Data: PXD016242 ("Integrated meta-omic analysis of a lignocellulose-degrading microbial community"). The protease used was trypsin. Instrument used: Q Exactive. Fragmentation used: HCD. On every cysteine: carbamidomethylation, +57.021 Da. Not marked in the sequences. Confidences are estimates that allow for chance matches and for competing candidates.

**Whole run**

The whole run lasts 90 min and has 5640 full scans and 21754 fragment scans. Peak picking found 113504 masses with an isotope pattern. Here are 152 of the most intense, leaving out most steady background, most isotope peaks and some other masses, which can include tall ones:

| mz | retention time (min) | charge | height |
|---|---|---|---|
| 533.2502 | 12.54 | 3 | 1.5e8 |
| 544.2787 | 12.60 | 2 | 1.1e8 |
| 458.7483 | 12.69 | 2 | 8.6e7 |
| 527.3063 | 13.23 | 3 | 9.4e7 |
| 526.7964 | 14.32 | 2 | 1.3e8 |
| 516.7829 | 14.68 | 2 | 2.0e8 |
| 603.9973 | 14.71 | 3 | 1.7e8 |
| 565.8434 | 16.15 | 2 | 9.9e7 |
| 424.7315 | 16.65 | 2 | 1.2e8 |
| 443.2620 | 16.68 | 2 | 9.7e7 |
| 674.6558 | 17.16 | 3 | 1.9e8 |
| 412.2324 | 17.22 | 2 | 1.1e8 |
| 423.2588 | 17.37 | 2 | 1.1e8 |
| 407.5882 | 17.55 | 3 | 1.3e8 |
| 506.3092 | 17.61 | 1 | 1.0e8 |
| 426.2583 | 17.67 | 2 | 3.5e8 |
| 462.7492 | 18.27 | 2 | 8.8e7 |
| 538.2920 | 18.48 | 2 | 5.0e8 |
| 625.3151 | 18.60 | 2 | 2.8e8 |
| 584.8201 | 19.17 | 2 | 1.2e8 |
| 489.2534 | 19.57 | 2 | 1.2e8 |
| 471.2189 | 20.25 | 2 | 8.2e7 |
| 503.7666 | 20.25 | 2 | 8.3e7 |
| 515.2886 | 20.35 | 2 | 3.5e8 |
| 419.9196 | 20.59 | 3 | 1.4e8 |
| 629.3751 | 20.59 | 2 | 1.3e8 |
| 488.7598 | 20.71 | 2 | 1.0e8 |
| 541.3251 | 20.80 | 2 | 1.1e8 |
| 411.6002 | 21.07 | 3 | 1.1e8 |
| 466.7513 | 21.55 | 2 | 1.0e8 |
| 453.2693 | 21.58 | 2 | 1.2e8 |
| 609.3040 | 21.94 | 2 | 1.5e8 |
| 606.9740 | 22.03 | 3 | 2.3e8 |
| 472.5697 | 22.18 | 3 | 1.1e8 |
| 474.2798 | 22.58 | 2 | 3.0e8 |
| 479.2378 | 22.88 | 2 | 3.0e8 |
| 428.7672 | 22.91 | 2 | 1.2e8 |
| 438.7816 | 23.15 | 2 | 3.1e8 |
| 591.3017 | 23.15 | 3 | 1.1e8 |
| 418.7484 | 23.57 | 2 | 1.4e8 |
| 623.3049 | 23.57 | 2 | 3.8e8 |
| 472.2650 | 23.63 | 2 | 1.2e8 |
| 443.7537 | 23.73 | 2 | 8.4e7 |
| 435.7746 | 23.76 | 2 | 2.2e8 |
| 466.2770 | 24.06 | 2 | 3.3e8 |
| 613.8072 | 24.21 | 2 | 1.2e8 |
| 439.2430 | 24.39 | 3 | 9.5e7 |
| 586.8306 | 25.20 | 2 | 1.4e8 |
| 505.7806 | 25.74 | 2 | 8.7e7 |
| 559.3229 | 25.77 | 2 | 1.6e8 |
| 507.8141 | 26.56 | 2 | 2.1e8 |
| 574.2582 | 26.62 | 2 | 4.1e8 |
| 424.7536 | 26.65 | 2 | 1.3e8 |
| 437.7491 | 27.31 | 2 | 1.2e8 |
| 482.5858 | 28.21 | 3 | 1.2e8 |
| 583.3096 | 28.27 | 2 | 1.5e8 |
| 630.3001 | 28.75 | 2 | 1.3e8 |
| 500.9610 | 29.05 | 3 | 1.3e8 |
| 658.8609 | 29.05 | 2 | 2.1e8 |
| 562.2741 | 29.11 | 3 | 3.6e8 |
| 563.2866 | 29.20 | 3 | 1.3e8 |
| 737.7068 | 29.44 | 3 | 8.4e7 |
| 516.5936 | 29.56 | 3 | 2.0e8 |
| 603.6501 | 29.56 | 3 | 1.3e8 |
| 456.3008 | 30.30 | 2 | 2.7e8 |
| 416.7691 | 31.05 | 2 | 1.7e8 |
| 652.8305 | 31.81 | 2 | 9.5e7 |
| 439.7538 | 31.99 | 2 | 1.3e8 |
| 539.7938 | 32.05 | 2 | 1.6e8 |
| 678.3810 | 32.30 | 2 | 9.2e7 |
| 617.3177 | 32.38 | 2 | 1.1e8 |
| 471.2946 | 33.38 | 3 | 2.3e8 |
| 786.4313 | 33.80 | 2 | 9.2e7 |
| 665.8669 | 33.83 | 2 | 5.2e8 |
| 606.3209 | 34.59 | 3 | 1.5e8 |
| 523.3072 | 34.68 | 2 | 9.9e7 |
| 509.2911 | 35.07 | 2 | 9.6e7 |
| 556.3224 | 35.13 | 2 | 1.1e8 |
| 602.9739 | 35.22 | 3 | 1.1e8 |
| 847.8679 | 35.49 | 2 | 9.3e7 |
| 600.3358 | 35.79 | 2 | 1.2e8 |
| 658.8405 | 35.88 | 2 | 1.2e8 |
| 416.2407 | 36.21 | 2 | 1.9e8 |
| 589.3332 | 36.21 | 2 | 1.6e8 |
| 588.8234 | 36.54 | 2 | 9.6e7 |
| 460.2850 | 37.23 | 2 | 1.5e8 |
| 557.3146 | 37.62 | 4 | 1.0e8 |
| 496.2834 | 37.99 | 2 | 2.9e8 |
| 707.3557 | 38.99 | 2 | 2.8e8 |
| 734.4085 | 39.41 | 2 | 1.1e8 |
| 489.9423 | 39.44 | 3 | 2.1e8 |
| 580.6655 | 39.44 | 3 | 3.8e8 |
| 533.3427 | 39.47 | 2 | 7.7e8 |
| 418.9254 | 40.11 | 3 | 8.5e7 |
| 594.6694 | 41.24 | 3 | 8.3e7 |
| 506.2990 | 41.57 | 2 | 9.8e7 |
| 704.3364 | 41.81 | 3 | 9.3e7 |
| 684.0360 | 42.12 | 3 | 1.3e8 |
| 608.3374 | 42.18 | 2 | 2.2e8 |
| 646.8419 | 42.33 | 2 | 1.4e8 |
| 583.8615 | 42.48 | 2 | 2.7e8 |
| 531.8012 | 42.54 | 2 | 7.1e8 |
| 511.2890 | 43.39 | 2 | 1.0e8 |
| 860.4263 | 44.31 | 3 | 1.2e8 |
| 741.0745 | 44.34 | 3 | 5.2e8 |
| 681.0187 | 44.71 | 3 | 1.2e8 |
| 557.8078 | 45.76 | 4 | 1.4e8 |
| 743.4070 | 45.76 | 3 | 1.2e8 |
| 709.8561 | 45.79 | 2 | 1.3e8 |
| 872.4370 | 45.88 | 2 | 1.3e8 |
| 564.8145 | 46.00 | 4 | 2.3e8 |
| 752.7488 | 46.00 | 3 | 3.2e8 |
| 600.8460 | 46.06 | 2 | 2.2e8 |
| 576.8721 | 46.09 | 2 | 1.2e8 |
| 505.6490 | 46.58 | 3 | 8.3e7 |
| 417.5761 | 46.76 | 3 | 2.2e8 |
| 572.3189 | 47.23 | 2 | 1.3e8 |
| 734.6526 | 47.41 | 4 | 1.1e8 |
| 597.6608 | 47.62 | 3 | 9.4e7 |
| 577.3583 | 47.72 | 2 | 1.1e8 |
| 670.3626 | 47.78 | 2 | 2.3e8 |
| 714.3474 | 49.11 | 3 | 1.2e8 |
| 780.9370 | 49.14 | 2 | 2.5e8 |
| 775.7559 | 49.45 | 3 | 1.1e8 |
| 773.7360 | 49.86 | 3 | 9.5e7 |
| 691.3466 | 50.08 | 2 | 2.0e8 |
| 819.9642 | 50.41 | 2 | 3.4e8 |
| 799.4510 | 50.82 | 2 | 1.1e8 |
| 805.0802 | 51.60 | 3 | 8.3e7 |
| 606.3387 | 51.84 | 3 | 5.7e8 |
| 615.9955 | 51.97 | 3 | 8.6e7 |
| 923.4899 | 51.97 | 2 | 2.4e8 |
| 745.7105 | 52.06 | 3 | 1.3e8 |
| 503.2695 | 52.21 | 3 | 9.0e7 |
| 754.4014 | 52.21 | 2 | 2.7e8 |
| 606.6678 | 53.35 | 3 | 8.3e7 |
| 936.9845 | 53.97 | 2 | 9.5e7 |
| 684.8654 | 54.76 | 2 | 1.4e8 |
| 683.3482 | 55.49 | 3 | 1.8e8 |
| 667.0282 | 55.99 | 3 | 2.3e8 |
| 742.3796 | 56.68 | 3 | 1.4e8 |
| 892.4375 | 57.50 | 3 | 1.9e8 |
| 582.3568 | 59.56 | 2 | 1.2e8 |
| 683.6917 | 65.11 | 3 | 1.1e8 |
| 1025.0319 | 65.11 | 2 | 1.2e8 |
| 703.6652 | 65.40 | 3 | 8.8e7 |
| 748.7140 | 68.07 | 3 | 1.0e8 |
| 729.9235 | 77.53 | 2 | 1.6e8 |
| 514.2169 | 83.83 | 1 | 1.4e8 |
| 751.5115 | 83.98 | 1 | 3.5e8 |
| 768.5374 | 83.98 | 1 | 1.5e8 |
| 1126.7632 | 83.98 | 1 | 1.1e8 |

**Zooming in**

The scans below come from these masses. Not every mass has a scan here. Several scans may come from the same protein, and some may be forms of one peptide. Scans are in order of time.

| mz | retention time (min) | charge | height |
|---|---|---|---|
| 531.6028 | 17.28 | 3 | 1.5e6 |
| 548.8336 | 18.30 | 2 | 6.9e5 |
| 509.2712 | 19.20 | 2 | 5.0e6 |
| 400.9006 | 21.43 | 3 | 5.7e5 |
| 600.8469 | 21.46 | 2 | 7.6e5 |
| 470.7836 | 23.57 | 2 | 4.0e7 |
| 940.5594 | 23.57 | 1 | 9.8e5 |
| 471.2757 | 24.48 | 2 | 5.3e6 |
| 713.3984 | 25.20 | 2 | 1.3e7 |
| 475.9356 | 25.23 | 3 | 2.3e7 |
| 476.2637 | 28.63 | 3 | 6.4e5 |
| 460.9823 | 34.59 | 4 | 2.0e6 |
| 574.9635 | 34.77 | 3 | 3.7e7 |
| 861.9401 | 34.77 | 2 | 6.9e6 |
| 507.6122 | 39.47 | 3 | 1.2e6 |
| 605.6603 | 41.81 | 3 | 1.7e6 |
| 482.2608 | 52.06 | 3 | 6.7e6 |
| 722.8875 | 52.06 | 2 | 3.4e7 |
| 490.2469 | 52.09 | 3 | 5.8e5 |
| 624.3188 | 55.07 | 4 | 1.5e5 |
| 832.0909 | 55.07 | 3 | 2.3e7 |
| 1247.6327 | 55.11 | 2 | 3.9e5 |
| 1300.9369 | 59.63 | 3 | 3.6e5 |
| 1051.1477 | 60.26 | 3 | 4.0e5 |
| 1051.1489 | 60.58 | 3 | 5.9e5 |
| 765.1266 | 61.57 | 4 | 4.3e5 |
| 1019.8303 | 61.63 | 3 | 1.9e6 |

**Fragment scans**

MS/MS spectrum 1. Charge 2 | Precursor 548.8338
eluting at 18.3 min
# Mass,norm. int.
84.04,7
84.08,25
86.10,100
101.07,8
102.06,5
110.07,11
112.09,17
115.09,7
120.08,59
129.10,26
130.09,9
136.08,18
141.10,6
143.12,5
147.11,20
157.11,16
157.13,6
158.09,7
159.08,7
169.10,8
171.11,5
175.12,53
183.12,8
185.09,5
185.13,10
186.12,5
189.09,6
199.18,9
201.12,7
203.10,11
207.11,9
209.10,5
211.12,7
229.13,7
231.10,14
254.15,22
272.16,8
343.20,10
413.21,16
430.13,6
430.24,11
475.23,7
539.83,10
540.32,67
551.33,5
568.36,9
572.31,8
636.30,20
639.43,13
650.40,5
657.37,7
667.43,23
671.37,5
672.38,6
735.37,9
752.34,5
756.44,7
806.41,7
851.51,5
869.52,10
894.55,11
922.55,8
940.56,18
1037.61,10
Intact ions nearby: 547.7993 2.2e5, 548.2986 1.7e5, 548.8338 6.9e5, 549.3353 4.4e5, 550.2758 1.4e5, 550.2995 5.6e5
Identified fragments: 175.12: y1, 430.24: y4, 657.37: y6, 756.44: y7, 869.52: y8, 940.56: y9, 568.36: b5, 667.43: b6, 851.51: b8, 922.55: b9, 157.11: y1-H2O, 158.09: y1-NH3, 229.13: y2-NH3, 413.21: y4-NH3, 211.12: b2-NH3, 551.33: b5-NH3, 650.40: b6-NH3, 639.43: a6, 894.55: a9, 539.83: precursor-H2O++, 540.32: precursor-NH3++, 157.13: int AL-CO, 159.08: int SA, 185.09: int PS, 185.13: int AL, 84.04: imm Q-NH3, 86.10: imm L/I, 101.07: imm Q, 112.09: imm R-NH3
Proposed peptide: RALVQVPSAR, probability 0.99
Source protein: Methyl-coenzyme M reductase I subunit beta (mcrB, O27236, Methanothermobacter thermautotrophicus)

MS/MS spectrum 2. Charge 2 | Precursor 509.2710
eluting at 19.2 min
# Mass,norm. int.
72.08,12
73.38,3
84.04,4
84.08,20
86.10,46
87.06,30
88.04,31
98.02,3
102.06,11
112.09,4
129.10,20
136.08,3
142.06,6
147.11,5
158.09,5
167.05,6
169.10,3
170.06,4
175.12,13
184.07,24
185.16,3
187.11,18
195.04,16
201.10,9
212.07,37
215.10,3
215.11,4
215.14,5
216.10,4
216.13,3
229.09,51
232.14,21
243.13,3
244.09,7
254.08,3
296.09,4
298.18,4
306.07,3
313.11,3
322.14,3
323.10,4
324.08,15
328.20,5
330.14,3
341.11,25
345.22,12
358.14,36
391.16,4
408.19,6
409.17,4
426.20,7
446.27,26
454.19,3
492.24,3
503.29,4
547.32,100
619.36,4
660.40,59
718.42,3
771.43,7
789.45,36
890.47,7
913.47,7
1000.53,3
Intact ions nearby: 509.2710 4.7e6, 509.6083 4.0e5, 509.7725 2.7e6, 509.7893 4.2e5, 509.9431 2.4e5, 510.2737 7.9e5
Identified fragments: 175.12: y1, 232.14: y2, 345.22: y3, 446.27: y4, 547.32: y5, 660.40: y6, 789.45: y7, 229.09: b2, 358.14: b3, 158.09: y1-NH3, 215.11: y2-NH3, 328.20: y3-NH3, 771.43: y7-H2O, 212.07: b2-NH3, 341.11: b3-NH3, 454.19: b4-NH3, 87.06: a1, 201.10: a2, 330.14: a3, 215.14: int IT, 216.10: int NE-CO, 243.13: int EI, 244.09: int NE, 84.04: imm E-H2O, 86.10: imm L/I, 102.06: imm E, 112.09: imm R-NH3
Proposed peptide: NNEITTLGR, probability 0.99
Source protein: Aspartokinase (SAMN05660923_02099, A0A1H3APP0, Tepidimicrobium xylanilyticum)

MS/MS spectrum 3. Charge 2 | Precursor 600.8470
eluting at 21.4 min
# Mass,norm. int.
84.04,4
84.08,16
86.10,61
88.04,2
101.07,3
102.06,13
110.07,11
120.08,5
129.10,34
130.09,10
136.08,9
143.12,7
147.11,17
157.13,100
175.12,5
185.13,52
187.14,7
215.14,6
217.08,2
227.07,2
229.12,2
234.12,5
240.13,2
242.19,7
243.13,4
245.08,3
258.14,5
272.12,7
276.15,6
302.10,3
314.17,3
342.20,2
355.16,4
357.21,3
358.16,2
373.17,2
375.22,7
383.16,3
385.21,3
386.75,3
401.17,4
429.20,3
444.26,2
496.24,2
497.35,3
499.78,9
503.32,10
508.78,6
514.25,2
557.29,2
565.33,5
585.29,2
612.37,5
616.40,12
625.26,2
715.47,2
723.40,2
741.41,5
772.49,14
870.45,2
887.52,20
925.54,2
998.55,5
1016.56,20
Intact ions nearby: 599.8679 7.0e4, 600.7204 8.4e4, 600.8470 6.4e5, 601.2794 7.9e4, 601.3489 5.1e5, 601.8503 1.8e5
Identified fragments: 147.11: y1, 276.15: y2, 375.22: y3, 503.32: y4, 616.40: y5, 715.47: y6, 772.49: y7, 386.75: y7++, 887.52: y8, 444.26: y8++, 1016.56: y9, 508.78: y9++, 565.33: y10++, 185.13: b2, 314.17: b3, 429.20: b4, 585.29: b6, 925.54: b9, 129.10: y1-H2O, 130.09: y1-NH3, 258.14: y2-H2O, 357.21: y3-H2O, 998.55: y9-H2O, 499.78: y9-H2O++, 157.13: a2, 557.29: a6, 215.14: int LE-CO, 217.08: int ED-CO, 227.07: int ED-H2O, 229.12: int VE, 242.19: int IK, 243.13: int LE, 245.08: int ED, 272.12: int DGV, 302.10: int EDG, 358.16: int LED, 385.21: int DGVI, 401.17: int EDGV, 84.04: imm E-H2O, 84.08: imm K-NH3, 86.10: imm L/I, 88.04: imm D, 102.06: imm E
Proposed peptide: ALEDGVIKVEK, probability 0.99
Source protein: Methyl-coenzyme M reductase I subunit beta (mcrB, O27236, Methanothermobacter thermautotrophicus)

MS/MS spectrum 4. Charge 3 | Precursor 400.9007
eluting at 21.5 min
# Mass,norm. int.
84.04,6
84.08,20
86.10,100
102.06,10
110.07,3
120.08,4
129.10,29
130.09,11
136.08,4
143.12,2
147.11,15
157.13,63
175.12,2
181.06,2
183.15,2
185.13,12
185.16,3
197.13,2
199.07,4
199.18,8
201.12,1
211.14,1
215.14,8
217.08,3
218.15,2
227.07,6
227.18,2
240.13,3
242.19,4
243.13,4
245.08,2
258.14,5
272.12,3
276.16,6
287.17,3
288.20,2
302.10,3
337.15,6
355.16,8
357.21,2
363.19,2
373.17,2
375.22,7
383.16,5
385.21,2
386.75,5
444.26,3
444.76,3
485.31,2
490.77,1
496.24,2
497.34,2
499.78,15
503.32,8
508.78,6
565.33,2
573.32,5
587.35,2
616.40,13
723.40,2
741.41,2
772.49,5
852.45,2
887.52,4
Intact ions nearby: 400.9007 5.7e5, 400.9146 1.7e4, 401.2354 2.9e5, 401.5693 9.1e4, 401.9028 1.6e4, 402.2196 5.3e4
The same neutral mass as scan 3, in a different charge state and at about the same time. The peaks in common include that scan's y4, y5, y7, y7++, y8, y8++, y9++ and y10++.
Identified fragments: 147.11: y1, 276.16: y2, 375.22: y3, 503.32: y4, 616.40: y5, 772.49: y7, 386.75: y7++, 887.52: y8, 444.26: y8++, 508.78: y9++, 565.33: y10++, 185.13: b2, 129.10: y1-H2O, 130.09: y1-NH3, 258.14: y2-H2O, 357.21: y3-H2O, 485.31: y4-H2O, 499.78: y9-H2O++, 157.13: a2, 215.14: int LE-CO, 217.08: int ED-CO, 227.07: int ED-H2O, 242.19: int IK, 243.13: int LE, 245.08: int ED, 272.12: int DGV, 302.10: int EDG, 385.21: int DGVI, 84.04: imm E-H2O, 84.08: imm K-NH3, 86.10: imm L/I, 102.06: imm E, 444.76: y8++ M+1
Proposed peptide: ALEDGVIKVEK, probability 0.99
Source protein: Methyl-coenzyme M reductase I subunit beta (mcrB, O27236, Methanothermobacter thermautotrophicus)

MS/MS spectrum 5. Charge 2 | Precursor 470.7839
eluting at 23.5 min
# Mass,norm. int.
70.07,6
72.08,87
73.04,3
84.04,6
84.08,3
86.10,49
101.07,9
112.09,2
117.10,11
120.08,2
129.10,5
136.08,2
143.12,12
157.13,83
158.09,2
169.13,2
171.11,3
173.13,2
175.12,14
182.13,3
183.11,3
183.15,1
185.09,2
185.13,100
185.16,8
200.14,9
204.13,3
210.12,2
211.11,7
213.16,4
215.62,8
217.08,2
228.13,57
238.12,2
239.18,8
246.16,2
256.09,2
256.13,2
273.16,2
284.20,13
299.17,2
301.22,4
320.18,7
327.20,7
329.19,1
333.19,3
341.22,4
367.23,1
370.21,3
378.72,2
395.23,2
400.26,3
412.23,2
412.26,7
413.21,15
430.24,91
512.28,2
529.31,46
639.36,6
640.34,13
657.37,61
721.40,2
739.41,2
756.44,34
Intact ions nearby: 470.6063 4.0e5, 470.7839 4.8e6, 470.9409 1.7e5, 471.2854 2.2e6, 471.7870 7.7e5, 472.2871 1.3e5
Against scan 1, the neutral mass is about 156.10 Da lighter. Shared peaks include that scan's y1, y4, y6 and y7. Moved by the same mass: that scan's b5 to 412.26 (b4 here).
Identified fragments: 175.12: y1, 246.16: y2, 333.19: y3, 430.24: y4, 215.62: y4++, 529.31: y5, 657.37: y6, 329.19: y6++, 756.44: y7, 378.72: y7++, 185.13: b2, 284.20: b3, 412.26: b4, 158.09: y1-NH3, 412.23: y4-H2O, 413.21: y4-NH3, 512.28: y5-NH3, 639.36: y6-H2O, 640.34: y6-NH3, 320.18: y6-H2O++, 739.41: y7-NH3, 370.21: y7-NH3++, 395.23: b4-NH3, 157.13: a2, 185.09: int PS, 185.16: int LV-CO, 200.14: int VQ-CO, 213.16: int LV, 228.13: int VQ, 238.12: int PSA-H2O, 256.13: int PSA, 327.20: int VQV, 341.22: int LVQ, 70.07: imm P, 72.08: imm V, 84.04: imm Q-NH3, 86.10: imm L/I, 101.07: imm Q, 112.09: imm R-NH3
Proposed peptide: ALVQVPSAR, probability 0.99
Source protein: Methyl-coenzyme M reductase I subunit beta (mcrB, O27236, Methanothermobacter thermautotrophicus)

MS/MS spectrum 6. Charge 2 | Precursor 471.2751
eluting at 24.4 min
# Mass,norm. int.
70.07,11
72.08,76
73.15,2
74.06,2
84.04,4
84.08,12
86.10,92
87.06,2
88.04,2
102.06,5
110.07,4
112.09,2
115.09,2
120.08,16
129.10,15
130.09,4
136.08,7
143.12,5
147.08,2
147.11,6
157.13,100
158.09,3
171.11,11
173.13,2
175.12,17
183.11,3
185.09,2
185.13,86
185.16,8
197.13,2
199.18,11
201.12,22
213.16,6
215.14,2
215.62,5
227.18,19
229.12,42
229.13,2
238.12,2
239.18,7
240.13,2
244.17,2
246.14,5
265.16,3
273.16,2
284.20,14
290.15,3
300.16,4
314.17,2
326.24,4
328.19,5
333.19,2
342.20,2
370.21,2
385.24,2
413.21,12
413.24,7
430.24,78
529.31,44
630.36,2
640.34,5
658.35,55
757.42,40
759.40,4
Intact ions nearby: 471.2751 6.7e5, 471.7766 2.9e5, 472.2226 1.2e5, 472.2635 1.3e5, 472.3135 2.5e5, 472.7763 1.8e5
Against scan 5, this peptide measures about 0.98 Da heavier. Shared peaks include scan 5's b2, b3, y1, y3, y4, y4++ and y5. Moved by the same mass: that scan's b4 to 413.24, y6 to 658.35, y7 to 757.42.
Identified fragments: 175.12: y1, 333.19: y3, 430.24: y4, 215.62: y4++, 529.31: y5, 265.16: y5++, 658.35: y6, 757.42: y7, 185.13: b2, 284.20: b3, 413.24: b4, 158.09: y1-NH3, 229.13: y2-NH3, 413.21: y4-NH3, 640.34: y6-H2O, 370.21: y7-H2O++, 157.13: a2, 385.24: a4, 185.09: int PS, 185.16: int LV-CO, 197.13: int VP, 201.12: int VQ(deam)-CO, 213.16: int LV, 229.12: int VQ(deam), 328.19: int VQ(deam)V, 342.20: int LVQ(deam), 70.07: imm P, 72.08: imm V, 86.10: imm L/I, 112.09: imm R-NH3
Proposed peptide: ALVQ(deam)VPSAR, probability 0.99
Source protein: Methyl-coenzyme M reductase I subunit beta (mcrB, O27236, Methanothermobacter thermautotrophicus)

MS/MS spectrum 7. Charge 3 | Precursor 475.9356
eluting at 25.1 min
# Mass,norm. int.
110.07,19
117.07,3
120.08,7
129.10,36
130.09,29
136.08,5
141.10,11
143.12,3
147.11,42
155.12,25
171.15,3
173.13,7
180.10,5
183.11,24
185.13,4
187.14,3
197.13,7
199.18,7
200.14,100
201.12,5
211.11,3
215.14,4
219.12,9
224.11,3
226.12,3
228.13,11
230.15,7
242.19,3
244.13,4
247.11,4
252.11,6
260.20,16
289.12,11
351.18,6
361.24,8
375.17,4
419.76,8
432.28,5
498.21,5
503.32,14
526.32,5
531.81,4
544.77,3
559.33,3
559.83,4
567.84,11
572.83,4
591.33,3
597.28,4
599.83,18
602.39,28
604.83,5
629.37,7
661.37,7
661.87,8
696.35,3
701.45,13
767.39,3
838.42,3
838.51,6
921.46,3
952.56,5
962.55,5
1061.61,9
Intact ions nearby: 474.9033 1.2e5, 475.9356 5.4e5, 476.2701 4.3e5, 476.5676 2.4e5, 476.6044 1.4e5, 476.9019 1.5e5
Identified fragments: 147.11: y1, 260.20: y2, 361.24: y3, 432.28: y4, 503.32: y5, 602.39: y6, 701.45: y7, 838.51: y8, 419.76: y8++, 952.56: y9, 526.32: y10++, 599.83: y11++, 228.13: b2, 375.17: b3, 129.10: y1-H2O, 130.09: y1-NH3, 242.19: y2-H2O, 567.84: y11-CH4SO++, 591.33: y11-NH3++, 211.11: b2-NH3, 200.14: a2, 187.14: int TL-CO, 197.13: int TL-H2O, 215.14: int TL, 219.12: int M(ox)V-CO, 224.11: int NH-CO, 226.12: int AAT-H2O, 244.13: int AAT, 247.11: int M(ox)V, 252.11: int NH, 351.18: int VNH, 498.21: int M(ox)VNH, 110.07: imm H
Proposed peptide: NIM(ox)VNHVVAATLK, probability 0.99
Source protein: Methyl-coenzyme M reductase I subunit beta (mcrB, O27236, Methanothermobacter thermautotrophicus)

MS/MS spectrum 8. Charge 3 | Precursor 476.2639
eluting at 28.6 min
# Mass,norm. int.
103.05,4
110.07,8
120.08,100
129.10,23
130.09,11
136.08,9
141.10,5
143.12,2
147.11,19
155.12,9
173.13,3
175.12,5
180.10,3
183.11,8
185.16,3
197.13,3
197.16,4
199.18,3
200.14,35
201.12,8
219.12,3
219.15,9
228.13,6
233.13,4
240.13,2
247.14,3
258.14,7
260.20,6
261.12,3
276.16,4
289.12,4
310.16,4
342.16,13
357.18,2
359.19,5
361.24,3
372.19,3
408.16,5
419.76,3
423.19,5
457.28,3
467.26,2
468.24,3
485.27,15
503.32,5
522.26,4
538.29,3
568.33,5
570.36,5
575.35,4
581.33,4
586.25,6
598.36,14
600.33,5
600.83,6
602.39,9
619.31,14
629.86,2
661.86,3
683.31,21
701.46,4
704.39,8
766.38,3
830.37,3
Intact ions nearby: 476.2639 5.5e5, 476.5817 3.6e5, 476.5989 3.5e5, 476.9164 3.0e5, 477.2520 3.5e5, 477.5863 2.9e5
Against scan 7, the neutral mass is about 0.98 Da heavier. The peaks in common include that scan's b2, y1, y2, y3, y5, y6, y7 and y8++. Moved by the same mass, divided by the ion's charge: that scan's y11++ to 600.33.
Identified fragments: 147.11: y1, 260.20: y2, 361.24: y3, 503.32: y5, 602.39: y6, 701.46: y7, 419.76: y8++, 600.33: y11++, 228.13: b2, 129.10: y1-H2O, 130.09: y1-NH3, 568.33: y11-CH4SO++, 200.14: a2, 110.07: imm H, 600.83: y11++ M+1
Proposed peptide: NIM(ox)VN(deam)HVVAATLK, probability 0.95
Source protein: Methyl-coenzyme M reductase I subunit beta (mcrB, O27236, Methanothermobacter thermautotrophicus)

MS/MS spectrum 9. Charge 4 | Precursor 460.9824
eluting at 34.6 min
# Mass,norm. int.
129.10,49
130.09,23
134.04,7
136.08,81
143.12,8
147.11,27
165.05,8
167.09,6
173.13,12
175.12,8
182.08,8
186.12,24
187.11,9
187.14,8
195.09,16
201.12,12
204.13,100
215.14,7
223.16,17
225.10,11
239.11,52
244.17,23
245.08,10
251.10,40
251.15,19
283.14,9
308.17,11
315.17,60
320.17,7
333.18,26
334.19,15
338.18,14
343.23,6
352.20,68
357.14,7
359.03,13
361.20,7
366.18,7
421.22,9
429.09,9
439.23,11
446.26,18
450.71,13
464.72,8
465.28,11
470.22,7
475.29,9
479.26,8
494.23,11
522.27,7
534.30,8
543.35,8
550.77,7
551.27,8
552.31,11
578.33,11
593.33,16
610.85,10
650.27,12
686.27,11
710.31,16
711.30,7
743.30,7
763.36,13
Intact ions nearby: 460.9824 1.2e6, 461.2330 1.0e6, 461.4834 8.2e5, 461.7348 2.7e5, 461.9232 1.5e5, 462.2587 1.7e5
Identified fragments: no ion series assigned
Proposed peptide: not identified

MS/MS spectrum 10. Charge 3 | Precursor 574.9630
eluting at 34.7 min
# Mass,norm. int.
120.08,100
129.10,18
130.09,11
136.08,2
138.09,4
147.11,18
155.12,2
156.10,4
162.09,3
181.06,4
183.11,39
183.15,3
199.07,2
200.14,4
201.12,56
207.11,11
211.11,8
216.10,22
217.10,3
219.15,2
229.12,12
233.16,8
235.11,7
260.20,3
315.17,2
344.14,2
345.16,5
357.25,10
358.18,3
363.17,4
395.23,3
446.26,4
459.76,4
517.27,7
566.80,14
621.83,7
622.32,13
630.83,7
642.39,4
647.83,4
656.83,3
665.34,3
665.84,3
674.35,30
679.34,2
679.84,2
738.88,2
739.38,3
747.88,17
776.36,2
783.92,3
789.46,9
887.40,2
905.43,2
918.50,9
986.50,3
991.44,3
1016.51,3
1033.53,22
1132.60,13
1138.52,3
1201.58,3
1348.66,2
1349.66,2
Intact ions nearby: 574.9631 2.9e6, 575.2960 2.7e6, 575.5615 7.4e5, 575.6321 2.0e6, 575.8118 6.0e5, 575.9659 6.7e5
Identified fragments: 147.11: y1, 260.20: y2, 357.25: y3, 642.39: y5, 789.46: y6, 395.23: y6++, 918.50: y7, 459.76: y7++, 1033.53: y8, 517.27: y8++, 1132.60: y9, 566.80: y9++, 630.83: y10++, 674.35: y11++, 747.88: y12++, 229.12: b2, 129.10: y1-H2O, 130.09: y1-NH3, 1016.51: y8-NH3, 621.83: y10-H2O++, 622.32: y10-NH3++, 665.34: y11-H2O++, 738.88: y12-H2O++, 739.38: y12-NH3++, 211.11: b2-H2O, 358.18: b3-H2O, 201.12: a2, 207.11: int FS-CO, 216.10: int SQ, 217.10: int FS-H2O, 235.11: int FS, 315.17: int SQV, 344.14: int VDE, 345.16: int FSQ-H2O, 363.17: int FSQ, 120.08: imm F, 665.84: y11-H2O++ M+1
Proposed peptide: EVFSQVDEFREPLK, probability 0.99
Source protein: Methyl-coenzyme M reductase I subunit beta (mcrB, O27236, Methanothermobacter thermautotrophicus)

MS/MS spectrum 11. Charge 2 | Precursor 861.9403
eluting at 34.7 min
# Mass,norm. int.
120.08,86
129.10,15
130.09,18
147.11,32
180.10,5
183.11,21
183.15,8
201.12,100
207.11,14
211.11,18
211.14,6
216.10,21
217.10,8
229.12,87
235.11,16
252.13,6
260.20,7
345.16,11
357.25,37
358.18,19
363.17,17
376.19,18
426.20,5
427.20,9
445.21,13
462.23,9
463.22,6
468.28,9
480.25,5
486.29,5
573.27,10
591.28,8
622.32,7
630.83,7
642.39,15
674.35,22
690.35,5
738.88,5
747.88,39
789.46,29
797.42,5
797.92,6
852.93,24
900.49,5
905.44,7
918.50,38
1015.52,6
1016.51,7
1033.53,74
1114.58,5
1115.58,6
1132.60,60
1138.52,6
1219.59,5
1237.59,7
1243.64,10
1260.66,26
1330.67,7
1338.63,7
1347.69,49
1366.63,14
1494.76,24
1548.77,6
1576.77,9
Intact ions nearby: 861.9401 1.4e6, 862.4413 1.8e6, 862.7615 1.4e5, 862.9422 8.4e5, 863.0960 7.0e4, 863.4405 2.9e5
Same neutral mass as scan 10, in a different charge state and at about the same time. Shared peaks include that scan's y5, y6, y7, y8, y9, y10++, y11++ and y12++.
Identified fragments: 147.11: y1, 260.20: y2, 357.25: y3, 486.29: y4, 642.39: y5, 789.46: y6, 918.50: y7, 1033.53: y8, 1132.60: y9, 1260.66: y10, 630.83: y10++, 1347.69: y11, 674.35: y11++, 1494.76: y12, 747.88: y12++, 797.42: y13++, 229.12: b2, 376.19: b3, 463.22: b4, 591.28: b5, 690.35: b6, 1237.59: b10, 1366.63: b11, 1576.77: b13, 129.10: y1-H2O, 130.09: y1-NH3, 468.28: y4-H2O, 900.49: y7-H2O, 1015.52: y8-H2O, 1016.51: y8-NH3, 1114.58: y9-H2O, 1115.58: y9-NH3, 1243.64: y10-NH3, 622.32: y10-NH3++, 1330.67: y11-NH3, 738.88: y12-H2O++, 211.11: b2-H2O, 358.18: b3-H2O, 445.21: b4-H2O, 573.27: b5-H2O, 201.12: a2, 1338.63: a11, 1548.77: a13, 852.93: precursor-H2O++, 183.15: int PL-CO, 207.11: int FS-CO, 211.14: int PL, 216.10: int SQ, 217.10: int FS-H2O, 235.11: int FS, 345.16: int FSQ-H2O, 363.17: int FSQ, 462.23: int VFSQ, 120.08: imm F, 797.92: y13++ M+1
Proposed peptide: EVFSQVDEFREPLK, probability 0.99
Source protein: Methyl-coenzyme M reductase I subunit beta (mcrB, O27236, Methanothermobacter thermautotrophicus)

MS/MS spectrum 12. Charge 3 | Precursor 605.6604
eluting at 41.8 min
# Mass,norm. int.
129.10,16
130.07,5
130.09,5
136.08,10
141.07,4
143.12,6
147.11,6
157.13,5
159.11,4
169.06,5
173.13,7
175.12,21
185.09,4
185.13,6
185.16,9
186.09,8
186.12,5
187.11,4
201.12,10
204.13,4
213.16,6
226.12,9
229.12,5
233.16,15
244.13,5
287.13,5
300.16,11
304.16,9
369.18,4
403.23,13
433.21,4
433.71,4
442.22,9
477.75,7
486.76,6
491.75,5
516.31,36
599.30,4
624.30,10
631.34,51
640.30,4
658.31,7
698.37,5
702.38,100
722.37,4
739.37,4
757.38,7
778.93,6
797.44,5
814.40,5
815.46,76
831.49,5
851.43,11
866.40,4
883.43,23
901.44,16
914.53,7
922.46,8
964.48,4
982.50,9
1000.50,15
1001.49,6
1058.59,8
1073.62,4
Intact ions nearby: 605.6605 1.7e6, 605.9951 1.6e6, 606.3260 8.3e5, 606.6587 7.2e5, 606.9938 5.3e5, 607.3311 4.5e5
Identified fragments: 175.12: y1, 304.16: y2, 403.23: y3, 516.31: y4, 631.34: y5, 702.38: y6, 815.46: y7, 914.53: y8, 1058.59: y10, 186.09: b2, 658.31: b7, 757.38: b8, 814.40: b9, 901.44: b10, 1000.50: b11, 287.13: y2-NH3, 797.44: y7-H2O, 169.06: b2-NH3, 640.30: b7-H2O, 739.37: b8-H2O, 883.43: b10-H2O, 442.22: b10-H2O++, 982.50: b11-H2O, 491.75: b11-H2O++, 157.13: int IA-CO, 159.11: int SV-CO, 173.13: int TV-CO, 185.13: int IA, 185.16: int VI-CO, 186.12: int GK, 187.11: int SV, 201.12: int TV, 213.16: int VI, 226.12: int VGS-H2O, 229.12: int DL, 244.13: int VGS, 300.16: int IAD
Proposed peptide: ANGKEGTVGSVIADLVER, probability 0.99
Source protein: Methyl-coenzyme M reductase I subunit beta (mcrB, O27236, Methanothermobacter thermautotrophicus)

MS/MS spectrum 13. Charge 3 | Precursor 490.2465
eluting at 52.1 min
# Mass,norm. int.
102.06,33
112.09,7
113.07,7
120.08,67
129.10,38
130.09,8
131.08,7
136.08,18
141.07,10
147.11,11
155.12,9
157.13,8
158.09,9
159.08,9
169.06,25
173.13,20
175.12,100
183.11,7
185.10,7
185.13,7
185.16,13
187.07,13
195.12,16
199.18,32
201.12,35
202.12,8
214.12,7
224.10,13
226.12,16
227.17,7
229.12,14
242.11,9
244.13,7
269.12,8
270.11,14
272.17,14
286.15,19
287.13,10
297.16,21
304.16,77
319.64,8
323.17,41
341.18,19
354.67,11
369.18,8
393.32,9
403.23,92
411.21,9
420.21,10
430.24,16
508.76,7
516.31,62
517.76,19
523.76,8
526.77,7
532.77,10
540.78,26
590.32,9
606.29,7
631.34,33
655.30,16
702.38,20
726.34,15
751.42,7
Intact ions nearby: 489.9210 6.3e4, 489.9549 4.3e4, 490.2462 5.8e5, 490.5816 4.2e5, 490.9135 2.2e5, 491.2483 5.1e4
Against scan 12, this peptide measures about 346.24 Da lighter. The peaks in common include scan 12's y1, y2, y3 and y4.
Identified fragments: 175.12: y1, 304.16: y2, 403.23: y3, 202.12: y3++, 516.31: y4, 655.30: y5, 726.34: y6, 420.21: y7++, 187.07: b2, 158.09: y1-NH3, 286.15: y2-H2O, 287.13: y2-NH3, 319.64: y5-NH3++, 354.67: y6-H2O++, 411.21: y7-H2O++, 532.77: y10-H2O++, 169.06: b2-H2O, 270.11: b3-H2O, 369.18: b4-H2O, 102.06: a1, 159.08: a2, 157.13: int IA-CO, 173.13: int TV-CO, 183.11: int TV-H2O, 185.13: int IA, 201.12: int TV, 226.12: int VGS-H2O, 229.12: int VE, 244.13: int VGS, 112.09: imm R-NH3
Proposed peptide: EGTVGSVIADLVER and an aluminium ion in place of three protons (+23.958 Da), position not fixed by the fragments, probability 0.90
Source protein: Methyl-coenzyme M reductase I subunit beta (mcrB, O27236, Methanothermobacter thermautotrophicus)

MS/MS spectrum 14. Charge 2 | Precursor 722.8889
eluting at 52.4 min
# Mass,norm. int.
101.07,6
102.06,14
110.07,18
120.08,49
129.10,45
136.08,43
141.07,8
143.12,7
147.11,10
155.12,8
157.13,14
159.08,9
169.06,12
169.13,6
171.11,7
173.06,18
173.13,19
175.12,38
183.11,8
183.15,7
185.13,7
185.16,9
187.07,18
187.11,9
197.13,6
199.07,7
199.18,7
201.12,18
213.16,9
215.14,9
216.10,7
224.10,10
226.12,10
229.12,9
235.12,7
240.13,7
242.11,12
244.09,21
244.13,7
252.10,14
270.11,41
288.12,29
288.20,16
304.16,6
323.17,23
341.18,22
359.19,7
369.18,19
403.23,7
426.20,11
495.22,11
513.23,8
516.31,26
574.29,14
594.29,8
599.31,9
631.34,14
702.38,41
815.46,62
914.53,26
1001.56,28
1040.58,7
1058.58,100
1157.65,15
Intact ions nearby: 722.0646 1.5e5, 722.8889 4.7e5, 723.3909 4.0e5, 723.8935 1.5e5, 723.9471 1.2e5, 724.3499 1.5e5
Compared with scan 13, this peptide measures about 23.95 Da lighter. Shared peaks include that scan's b2, y1, y2, y3 and y4. Shifted by that mass: scan 13's y5 to 631.34, y6 to 702.38.
Identified fragments: 175.12: y1, 304.16: y2, 403.23: y3, 516.31: y4, 631.34: y5, 702.38: y6, 815.46: y7, 914.53: y8, 1001.56: y9, 1058.58: y10, 1157.65: y11, 187.07: b2, 288.12: b3, 1040.58: y10-H2O, 169.06: b2-H2O, 270.11: b3-H2O, 369.18: b4-H2O, 426.20: b5-H2O, 513.23: b6-H2O, 102.06: a1, 159.08: a2, 157.13: int IA-CO, 173.13: int TV-CO, 183.11: int TV-H2O, 185.13: int IA, 185.16: int VI-CO, 187.11: int SV, 201.12: int TV, 213.16: int VI, 226.12: int VGS-H2O, 229.12: int DL, 244.13: int VGS
Proposed peptide: EGTVGSVIADLVER, probability 0.99
Source protein: Methyl-coenzyme M reductase I subunit beta (mcrB, O27236, Methanothermobacter thermautotrophicus)

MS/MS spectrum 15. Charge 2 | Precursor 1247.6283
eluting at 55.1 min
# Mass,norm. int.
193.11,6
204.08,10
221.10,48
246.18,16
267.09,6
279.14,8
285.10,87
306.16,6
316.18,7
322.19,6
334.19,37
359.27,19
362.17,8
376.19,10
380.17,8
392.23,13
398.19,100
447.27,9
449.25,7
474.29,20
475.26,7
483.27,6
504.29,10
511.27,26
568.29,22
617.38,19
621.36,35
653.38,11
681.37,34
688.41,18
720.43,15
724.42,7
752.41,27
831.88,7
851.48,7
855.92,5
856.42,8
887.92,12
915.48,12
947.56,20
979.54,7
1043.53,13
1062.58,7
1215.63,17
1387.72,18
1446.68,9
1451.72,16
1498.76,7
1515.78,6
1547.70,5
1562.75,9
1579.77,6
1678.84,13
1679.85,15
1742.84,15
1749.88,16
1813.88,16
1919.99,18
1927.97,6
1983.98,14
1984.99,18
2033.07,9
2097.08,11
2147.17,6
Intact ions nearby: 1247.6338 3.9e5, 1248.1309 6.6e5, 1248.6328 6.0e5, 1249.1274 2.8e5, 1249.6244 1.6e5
Identified fragments: 246.18: y2, 359.27: y3, 474.29: y4, 621.36: y5, 720.43: y6, 947.56: y8, 1062.58: y9, 1451.72: y13, 1579.77: y14, 1742.84: y15, 1813.88: y16, 1983.98: y18, 2097.08: y19, 285.10: b2, 398.19: b3, 511.27: b4, 568.29: b5, 681.37: b6, 752.41: b7, 915.48: b8, 1043.53: b9, 1547.70: b14, 887.92: b16++, 1387.72: y13-CH4SO, 1515.78: y14-CH4SO, 1562.75: y14-NH3, 1678.84: y15-CH4SO, 1749.88: y16-CH4SO, 1919.99: y18-CH4SO, 2033.07: y19-CH4SO, 221.10: b2-CH4SO, 267.09: b2-H2O, 334.19: b3-CH4SO, 380.17: b3-H2O, 447.27: b4-CH4SO, 504.29: b5-CH4SO, 617.38: b6-CH4SO, 688.41: b7-CH4SO, 851.48: b8-CH4SO, 979.54: b9-CH4SO, 483.27: a4, 653.38: a6, 724.42: a7, 1215.63: precursor-CH4SO++, 362.17: int VFD, 376.19: int FDL, 475.26: int LVFD, 1679.85: y15-CH4SO M+1, 1984.99: y18 M+1
Proposed peptide: M(ox)HLLGLAYQGM(ox)NADNLVFDLVK, probability 0.99
Source protein: Methyl-coenzyme M reductase I subunit beta (mcrB, O27236, Methanothermobacter thermautotrophicus)

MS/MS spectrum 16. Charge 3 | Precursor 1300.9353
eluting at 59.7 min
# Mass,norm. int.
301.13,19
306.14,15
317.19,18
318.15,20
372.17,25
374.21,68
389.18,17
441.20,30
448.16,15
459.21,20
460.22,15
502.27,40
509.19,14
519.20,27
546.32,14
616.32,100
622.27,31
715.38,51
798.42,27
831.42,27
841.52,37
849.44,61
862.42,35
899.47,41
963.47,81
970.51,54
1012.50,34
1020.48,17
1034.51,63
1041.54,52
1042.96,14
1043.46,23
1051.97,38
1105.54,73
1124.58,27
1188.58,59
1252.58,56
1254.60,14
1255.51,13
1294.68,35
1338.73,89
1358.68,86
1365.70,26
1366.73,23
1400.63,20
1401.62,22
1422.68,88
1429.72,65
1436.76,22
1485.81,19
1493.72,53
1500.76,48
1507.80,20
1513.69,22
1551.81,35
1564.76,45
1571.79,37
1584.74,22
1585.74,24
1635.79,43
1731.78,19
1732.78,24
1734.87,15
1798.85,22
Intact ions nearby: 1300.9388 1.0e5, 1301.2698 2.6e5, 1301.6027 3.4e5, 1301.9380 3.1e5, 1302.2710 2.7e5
Identified fragments: 317.19: y3, 374.21: y4, 502.27: y5, 616.32: y6, 715.38: y7, 1252.58: y12, 1422.68: y14, 1493.72: y15, 1564.76: y16, 1635.79: y17, 1798.85: y18, 459.21: b4, 622.27: b5, 849.44: b7, 1012.50: b8, 1400.63: b12, 1513.69: b13, 1584.74: b14, 1731.78: b15, 1051.97: b18++, 441.20: b4-H2O, 831.42: b7-H2O, 1042.96: b18-H2O++, 1043.46: b18-NH3++, 301.13: int WN, 306.14: int AYA, 372.17: int WNA, 448.16: int M(ox)WN, 519.20: int AM(ox)WN, 1585.74: b14 M+1, 1732.78: b15 M+1
Proposed peptide: ELTDYKVYGTDDLAM(ox)WNAYAAAGLMAATM(diox)VNQGAAR, probability 0.55; else ELTDYKVYGTDDLAM(ox)WNAYAAAGLM(diox)AATMVNQGAAR, probability 0.35
Localization is not certain.
Source protein: Methyl-coenzyme M reductase I subunit beta (mcrB, O27236, Methanothermobacter thermautotrophicus)

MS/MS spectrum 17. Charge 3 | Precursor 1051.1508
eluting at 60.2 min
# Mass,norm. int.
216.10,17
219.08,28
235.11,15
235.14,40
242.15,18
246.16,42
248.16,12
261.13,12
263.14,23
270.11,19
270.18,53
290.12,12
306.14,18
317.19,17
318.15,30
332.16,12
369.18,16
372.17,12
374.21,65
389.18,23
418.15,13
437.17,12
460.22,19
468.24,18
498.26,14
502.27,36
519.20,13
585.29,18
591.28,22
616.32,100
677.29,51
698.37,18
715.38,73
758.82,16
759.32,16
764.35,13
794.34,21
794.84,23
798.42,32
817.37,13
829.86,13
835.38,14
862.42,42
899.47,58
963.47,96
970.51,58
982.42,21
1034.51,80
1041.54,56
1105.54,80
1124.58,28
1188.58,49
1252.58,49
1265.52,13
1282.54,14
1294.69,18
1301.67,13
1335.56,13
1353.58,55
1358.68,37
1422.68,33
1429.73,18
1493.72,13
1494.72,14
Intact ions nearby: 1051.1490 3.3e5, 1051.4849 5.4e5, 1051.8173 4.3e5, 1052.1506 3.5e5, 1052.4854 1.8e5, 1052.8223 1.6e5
Identified fragments: 246.16: y2, 317.19: y3, 374.21: y4, 502.27: y5, 616.32: y6, 715.38: y7, 1252.58: y12, 1422.68: y14, 1493.72: y15, 263.14: b2, 764.35: b7, 835.38: b8, 982.42: b9, 1282.54: b11, 1353.58: b12, 817.37: b8-H2O, 1265.52: b11-NH3, 1335.56: b12-H2O, 235.14: a2, 242.15: int AGL, 306.14: int AYA, 332.16: int LAM(ox), 372.17: int WNA, 437.17: int YGTD, 519.20: int AM(ox)WN, 1494.72: y15 M+1
Proposed peptide: VYGTDDLAM(ox)WNAYAAAGLMAATM(diox)VNQGAAR, probability 0.50; else VYGTDDLAM(ox)WNAYAAAGLM(diox)AATMVNQGAAR, probability 0.35
Localization is not certain.
Source protein: Methyl-coenzyme M reductase I subunit beta (mcrB, O27236, Methanothermobacter thermautotrophicus)

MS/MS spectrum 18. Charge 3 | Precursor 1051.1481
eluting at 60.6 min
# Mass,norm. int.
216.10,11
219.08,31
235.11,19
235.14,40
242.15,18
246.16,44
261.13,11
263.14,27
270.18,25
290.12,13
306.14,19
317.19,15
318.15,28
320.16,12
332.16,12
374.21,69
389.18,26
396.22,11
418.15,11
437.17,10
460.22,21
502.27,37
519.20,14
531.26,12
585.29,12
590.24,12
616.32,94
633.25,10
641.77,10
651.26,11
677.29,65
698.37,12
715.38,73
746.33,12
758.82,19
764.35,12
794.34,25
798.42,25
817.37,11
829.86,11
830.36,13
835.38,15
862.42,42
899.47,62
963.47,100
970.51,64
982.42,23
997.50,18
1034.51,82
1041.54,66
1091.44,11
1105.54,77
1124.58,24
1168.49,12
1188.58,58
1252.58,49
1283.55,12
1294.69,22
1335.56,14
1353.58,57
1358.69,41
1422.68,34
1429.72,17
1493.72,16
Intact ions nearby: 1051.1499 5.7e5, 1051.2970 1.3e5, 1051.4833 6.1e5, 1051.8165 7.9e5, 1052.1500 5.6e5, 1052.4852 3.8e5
Identified fragments: 246.16: y2, 317.19: y3, 374.21: y4, 502.27: y5, 616.32: y6, 715.38: y7, 1252.58: y12, 1422.68: y14, 1493.72: y15, 263.14: b2, 320.16: b3, 651.26: b6, 764.35: b7, 835.38: b8, 982.42: b9, 1168.49: b10, 1353.58: b12, 633.25: b6-H2O, 746.33: b7-H2O, 817.37: b8-H2O, 1335.56: b12-H2O, 235.14: a2, 242.15: int AGL, 306.14: int AYA, 332.16: int LAM(ox), 437.17: int YGTD, 519.20: int AM(ox)WN
Proposed peptide: VYGTDDLAM(ox)WNAYAAAGLMAATM(diox)VNQGAAR, probability 0.55; else VYGTDDLAM(ox)WNAYAAAGLM(diox)AATMVNQGAAR, probability 0.35
Localization is not certain.
Source protein: Methyl-coenzyme M reductase I subunit beta (mcrB, O27236, Methanothermobacter thermautotrophicus)

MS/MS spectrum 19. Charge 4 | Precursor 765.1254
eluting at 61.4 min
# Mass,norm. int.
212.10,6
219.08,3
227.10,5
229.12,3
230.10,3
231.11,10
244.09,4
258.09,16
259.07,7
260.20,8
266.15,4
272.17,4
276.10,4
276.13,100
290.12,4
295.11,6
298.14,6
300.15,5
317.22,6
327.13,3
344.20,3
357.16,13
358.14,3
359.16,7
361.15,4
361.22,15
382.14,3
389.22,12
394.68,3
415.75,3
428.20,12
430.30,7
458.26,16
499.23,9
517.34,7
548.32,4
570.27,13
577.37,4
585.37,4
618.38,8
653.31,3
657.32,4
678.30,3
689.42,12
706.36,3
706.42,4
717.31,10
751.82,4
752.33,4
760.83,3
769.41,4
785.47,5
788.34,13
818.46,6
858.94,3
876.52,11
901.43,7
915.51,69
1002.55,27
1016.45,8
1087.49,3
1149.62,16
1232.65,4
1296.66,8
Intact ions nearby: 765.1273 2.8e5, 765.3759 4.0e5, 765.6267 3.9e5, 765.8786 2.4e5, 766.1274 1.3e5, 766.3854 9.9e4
Identified fragments: 260.20: y2, 430.30: y4, 517.34: y5, 618.38: y6, 689.42: y7, 818.46: y8, 915.51: y9, 458.26: y9++, 1002.55: y10, 1149.62: y11, 1296.66: y12, 276.13: b3, 389.22: b4, 1232.65: y12-CH4SO, 361.22: a4, 219.08: int AM(ox), 227.10: int PE, 229.12: int LD, 230.10: int PC-CO, 244.09: int DAG, 258.09: int PC, 276.10: int QM(ox), 290.12: int AAM(ox), 295.11: int M(ox)F, 298.14: int PEA, 300.15: int ALD, 357.16: int PCV, 361.15: int AAAM(ox), 382.14: int M(ox)FS, 428.20: int PCVA, 499.23: int PCVAA, 570.27: int PCVAAA
Proposed peptide: GFAIPCVAAAM(ox)ALDAGTQM(ox)FSPEATSGLIK, probability 0.90
Source protein: Methyl-coenzyme M reductase I subunit beta (mcrB, O27236, Methanothermobacter thermautotrophicus)

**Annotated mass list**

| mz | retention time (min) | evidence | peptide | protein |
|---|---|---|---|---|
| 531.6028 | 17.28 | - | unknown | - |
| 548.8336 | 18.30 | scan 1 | RALVQVPSAR | mcrB |
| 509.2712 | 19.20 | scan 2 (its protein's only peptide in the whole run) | NNEITTLGR | Aspartokinase (A0A1H3APP0) (rests on one peptide) |
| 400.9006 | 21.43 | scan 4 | ALEDGVIKVEK | mcrB |
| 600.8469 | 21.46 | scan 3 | ALEDGVIKVEK | mcrB |
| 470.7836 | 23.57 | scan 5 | ALVQVPSAR | mcrB |
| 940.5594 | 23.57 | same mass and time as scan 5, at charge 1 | ALVQVPSAR | mcrB |
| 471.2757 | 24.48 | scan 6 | ALVQ(deam)VPSAR | mcrB |
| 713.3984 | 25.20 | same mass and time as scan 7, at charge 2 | NIM(ox)VNHVVAATLK | mcrB |
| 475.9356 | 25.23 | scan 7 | NIM(ox)VNHVVAATLK | mcrB |
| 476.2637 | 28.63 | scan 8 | NIM(ox)VN(deam)HVVAATLK | mcrB |
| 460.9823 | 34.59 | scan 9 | unknown | - |
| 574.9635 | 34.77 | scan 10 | EVFSQVDEFREPLK | mcrB |
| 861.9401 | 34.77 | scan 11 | EVFSQVDEFREPLK | mcrB |
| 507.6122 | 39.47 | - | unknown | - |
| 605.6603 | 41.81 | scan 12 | ANGKEGTVGSVIADLVER | mcrB |
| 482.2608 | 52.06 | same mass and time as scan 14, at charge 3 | EGTVGSVIADLVER | mcrB |
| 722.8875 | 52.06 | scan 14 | EGTVGSVIADLVER | mcrB |
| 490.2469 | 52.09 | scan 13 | EGTVGSVIADLVER + an aluminium ion in place of three protons (+23.958 Da) (site open) | mcrB |
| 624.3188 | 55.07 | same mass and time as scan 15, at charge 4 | M(ox)HLLGLAYQGM(ox)NADNLVFDLVK | mcrB |
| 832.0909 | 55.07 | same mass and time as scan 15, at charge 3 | M(ox)HLLGLAYQGM(ox)NADNLVFDLVK | mcrB |
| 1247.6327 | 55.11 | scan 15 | M(ox)HLLGLAYQGM(ox)NADNLVFDLVK | mcrB |
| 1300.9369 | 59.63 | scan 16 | ELTDYKVYGTDDLAM(ox)WNAYAAAGLMAATM(diox)VNQGAAR (site uncertain) | mcrB |
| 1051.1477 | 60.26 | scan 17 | VYGTDDLAM(ox)WNAYAAAGLMAATM(diox)VNQGAAR (site uncertain) | mcrB |
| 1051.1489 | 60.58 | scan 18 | VYGTDDLAM(ox)WNAYAAAGLMAATM(diox)VNQGAAR (site uncertain) | mcrB |
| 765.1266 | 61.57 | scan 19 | GFAIPCVAAAM(ox)ALDAGTQM(ox)FSPEATSGLIK | mcrB |
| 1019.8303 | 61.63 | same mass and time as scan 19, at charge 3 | GFAIPCVAAAM(ox)ALDAGTQM(ox)FSPEATSGLIK | mcrB |

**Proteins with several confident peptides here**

- Scans 1, 3, 4, 5, 6, 7, 8, 10, 11, 12, 13, 14, 15, 16, 17, 18 and 19: 11 peptides of Methyl-coenzyme M reductase I subunit beta (mcrB, O27236, Methanothermobacter thermautotrophicus). These scans cover residues 111-120, 194-206, 236-322 and 387-430 of its 443 residues.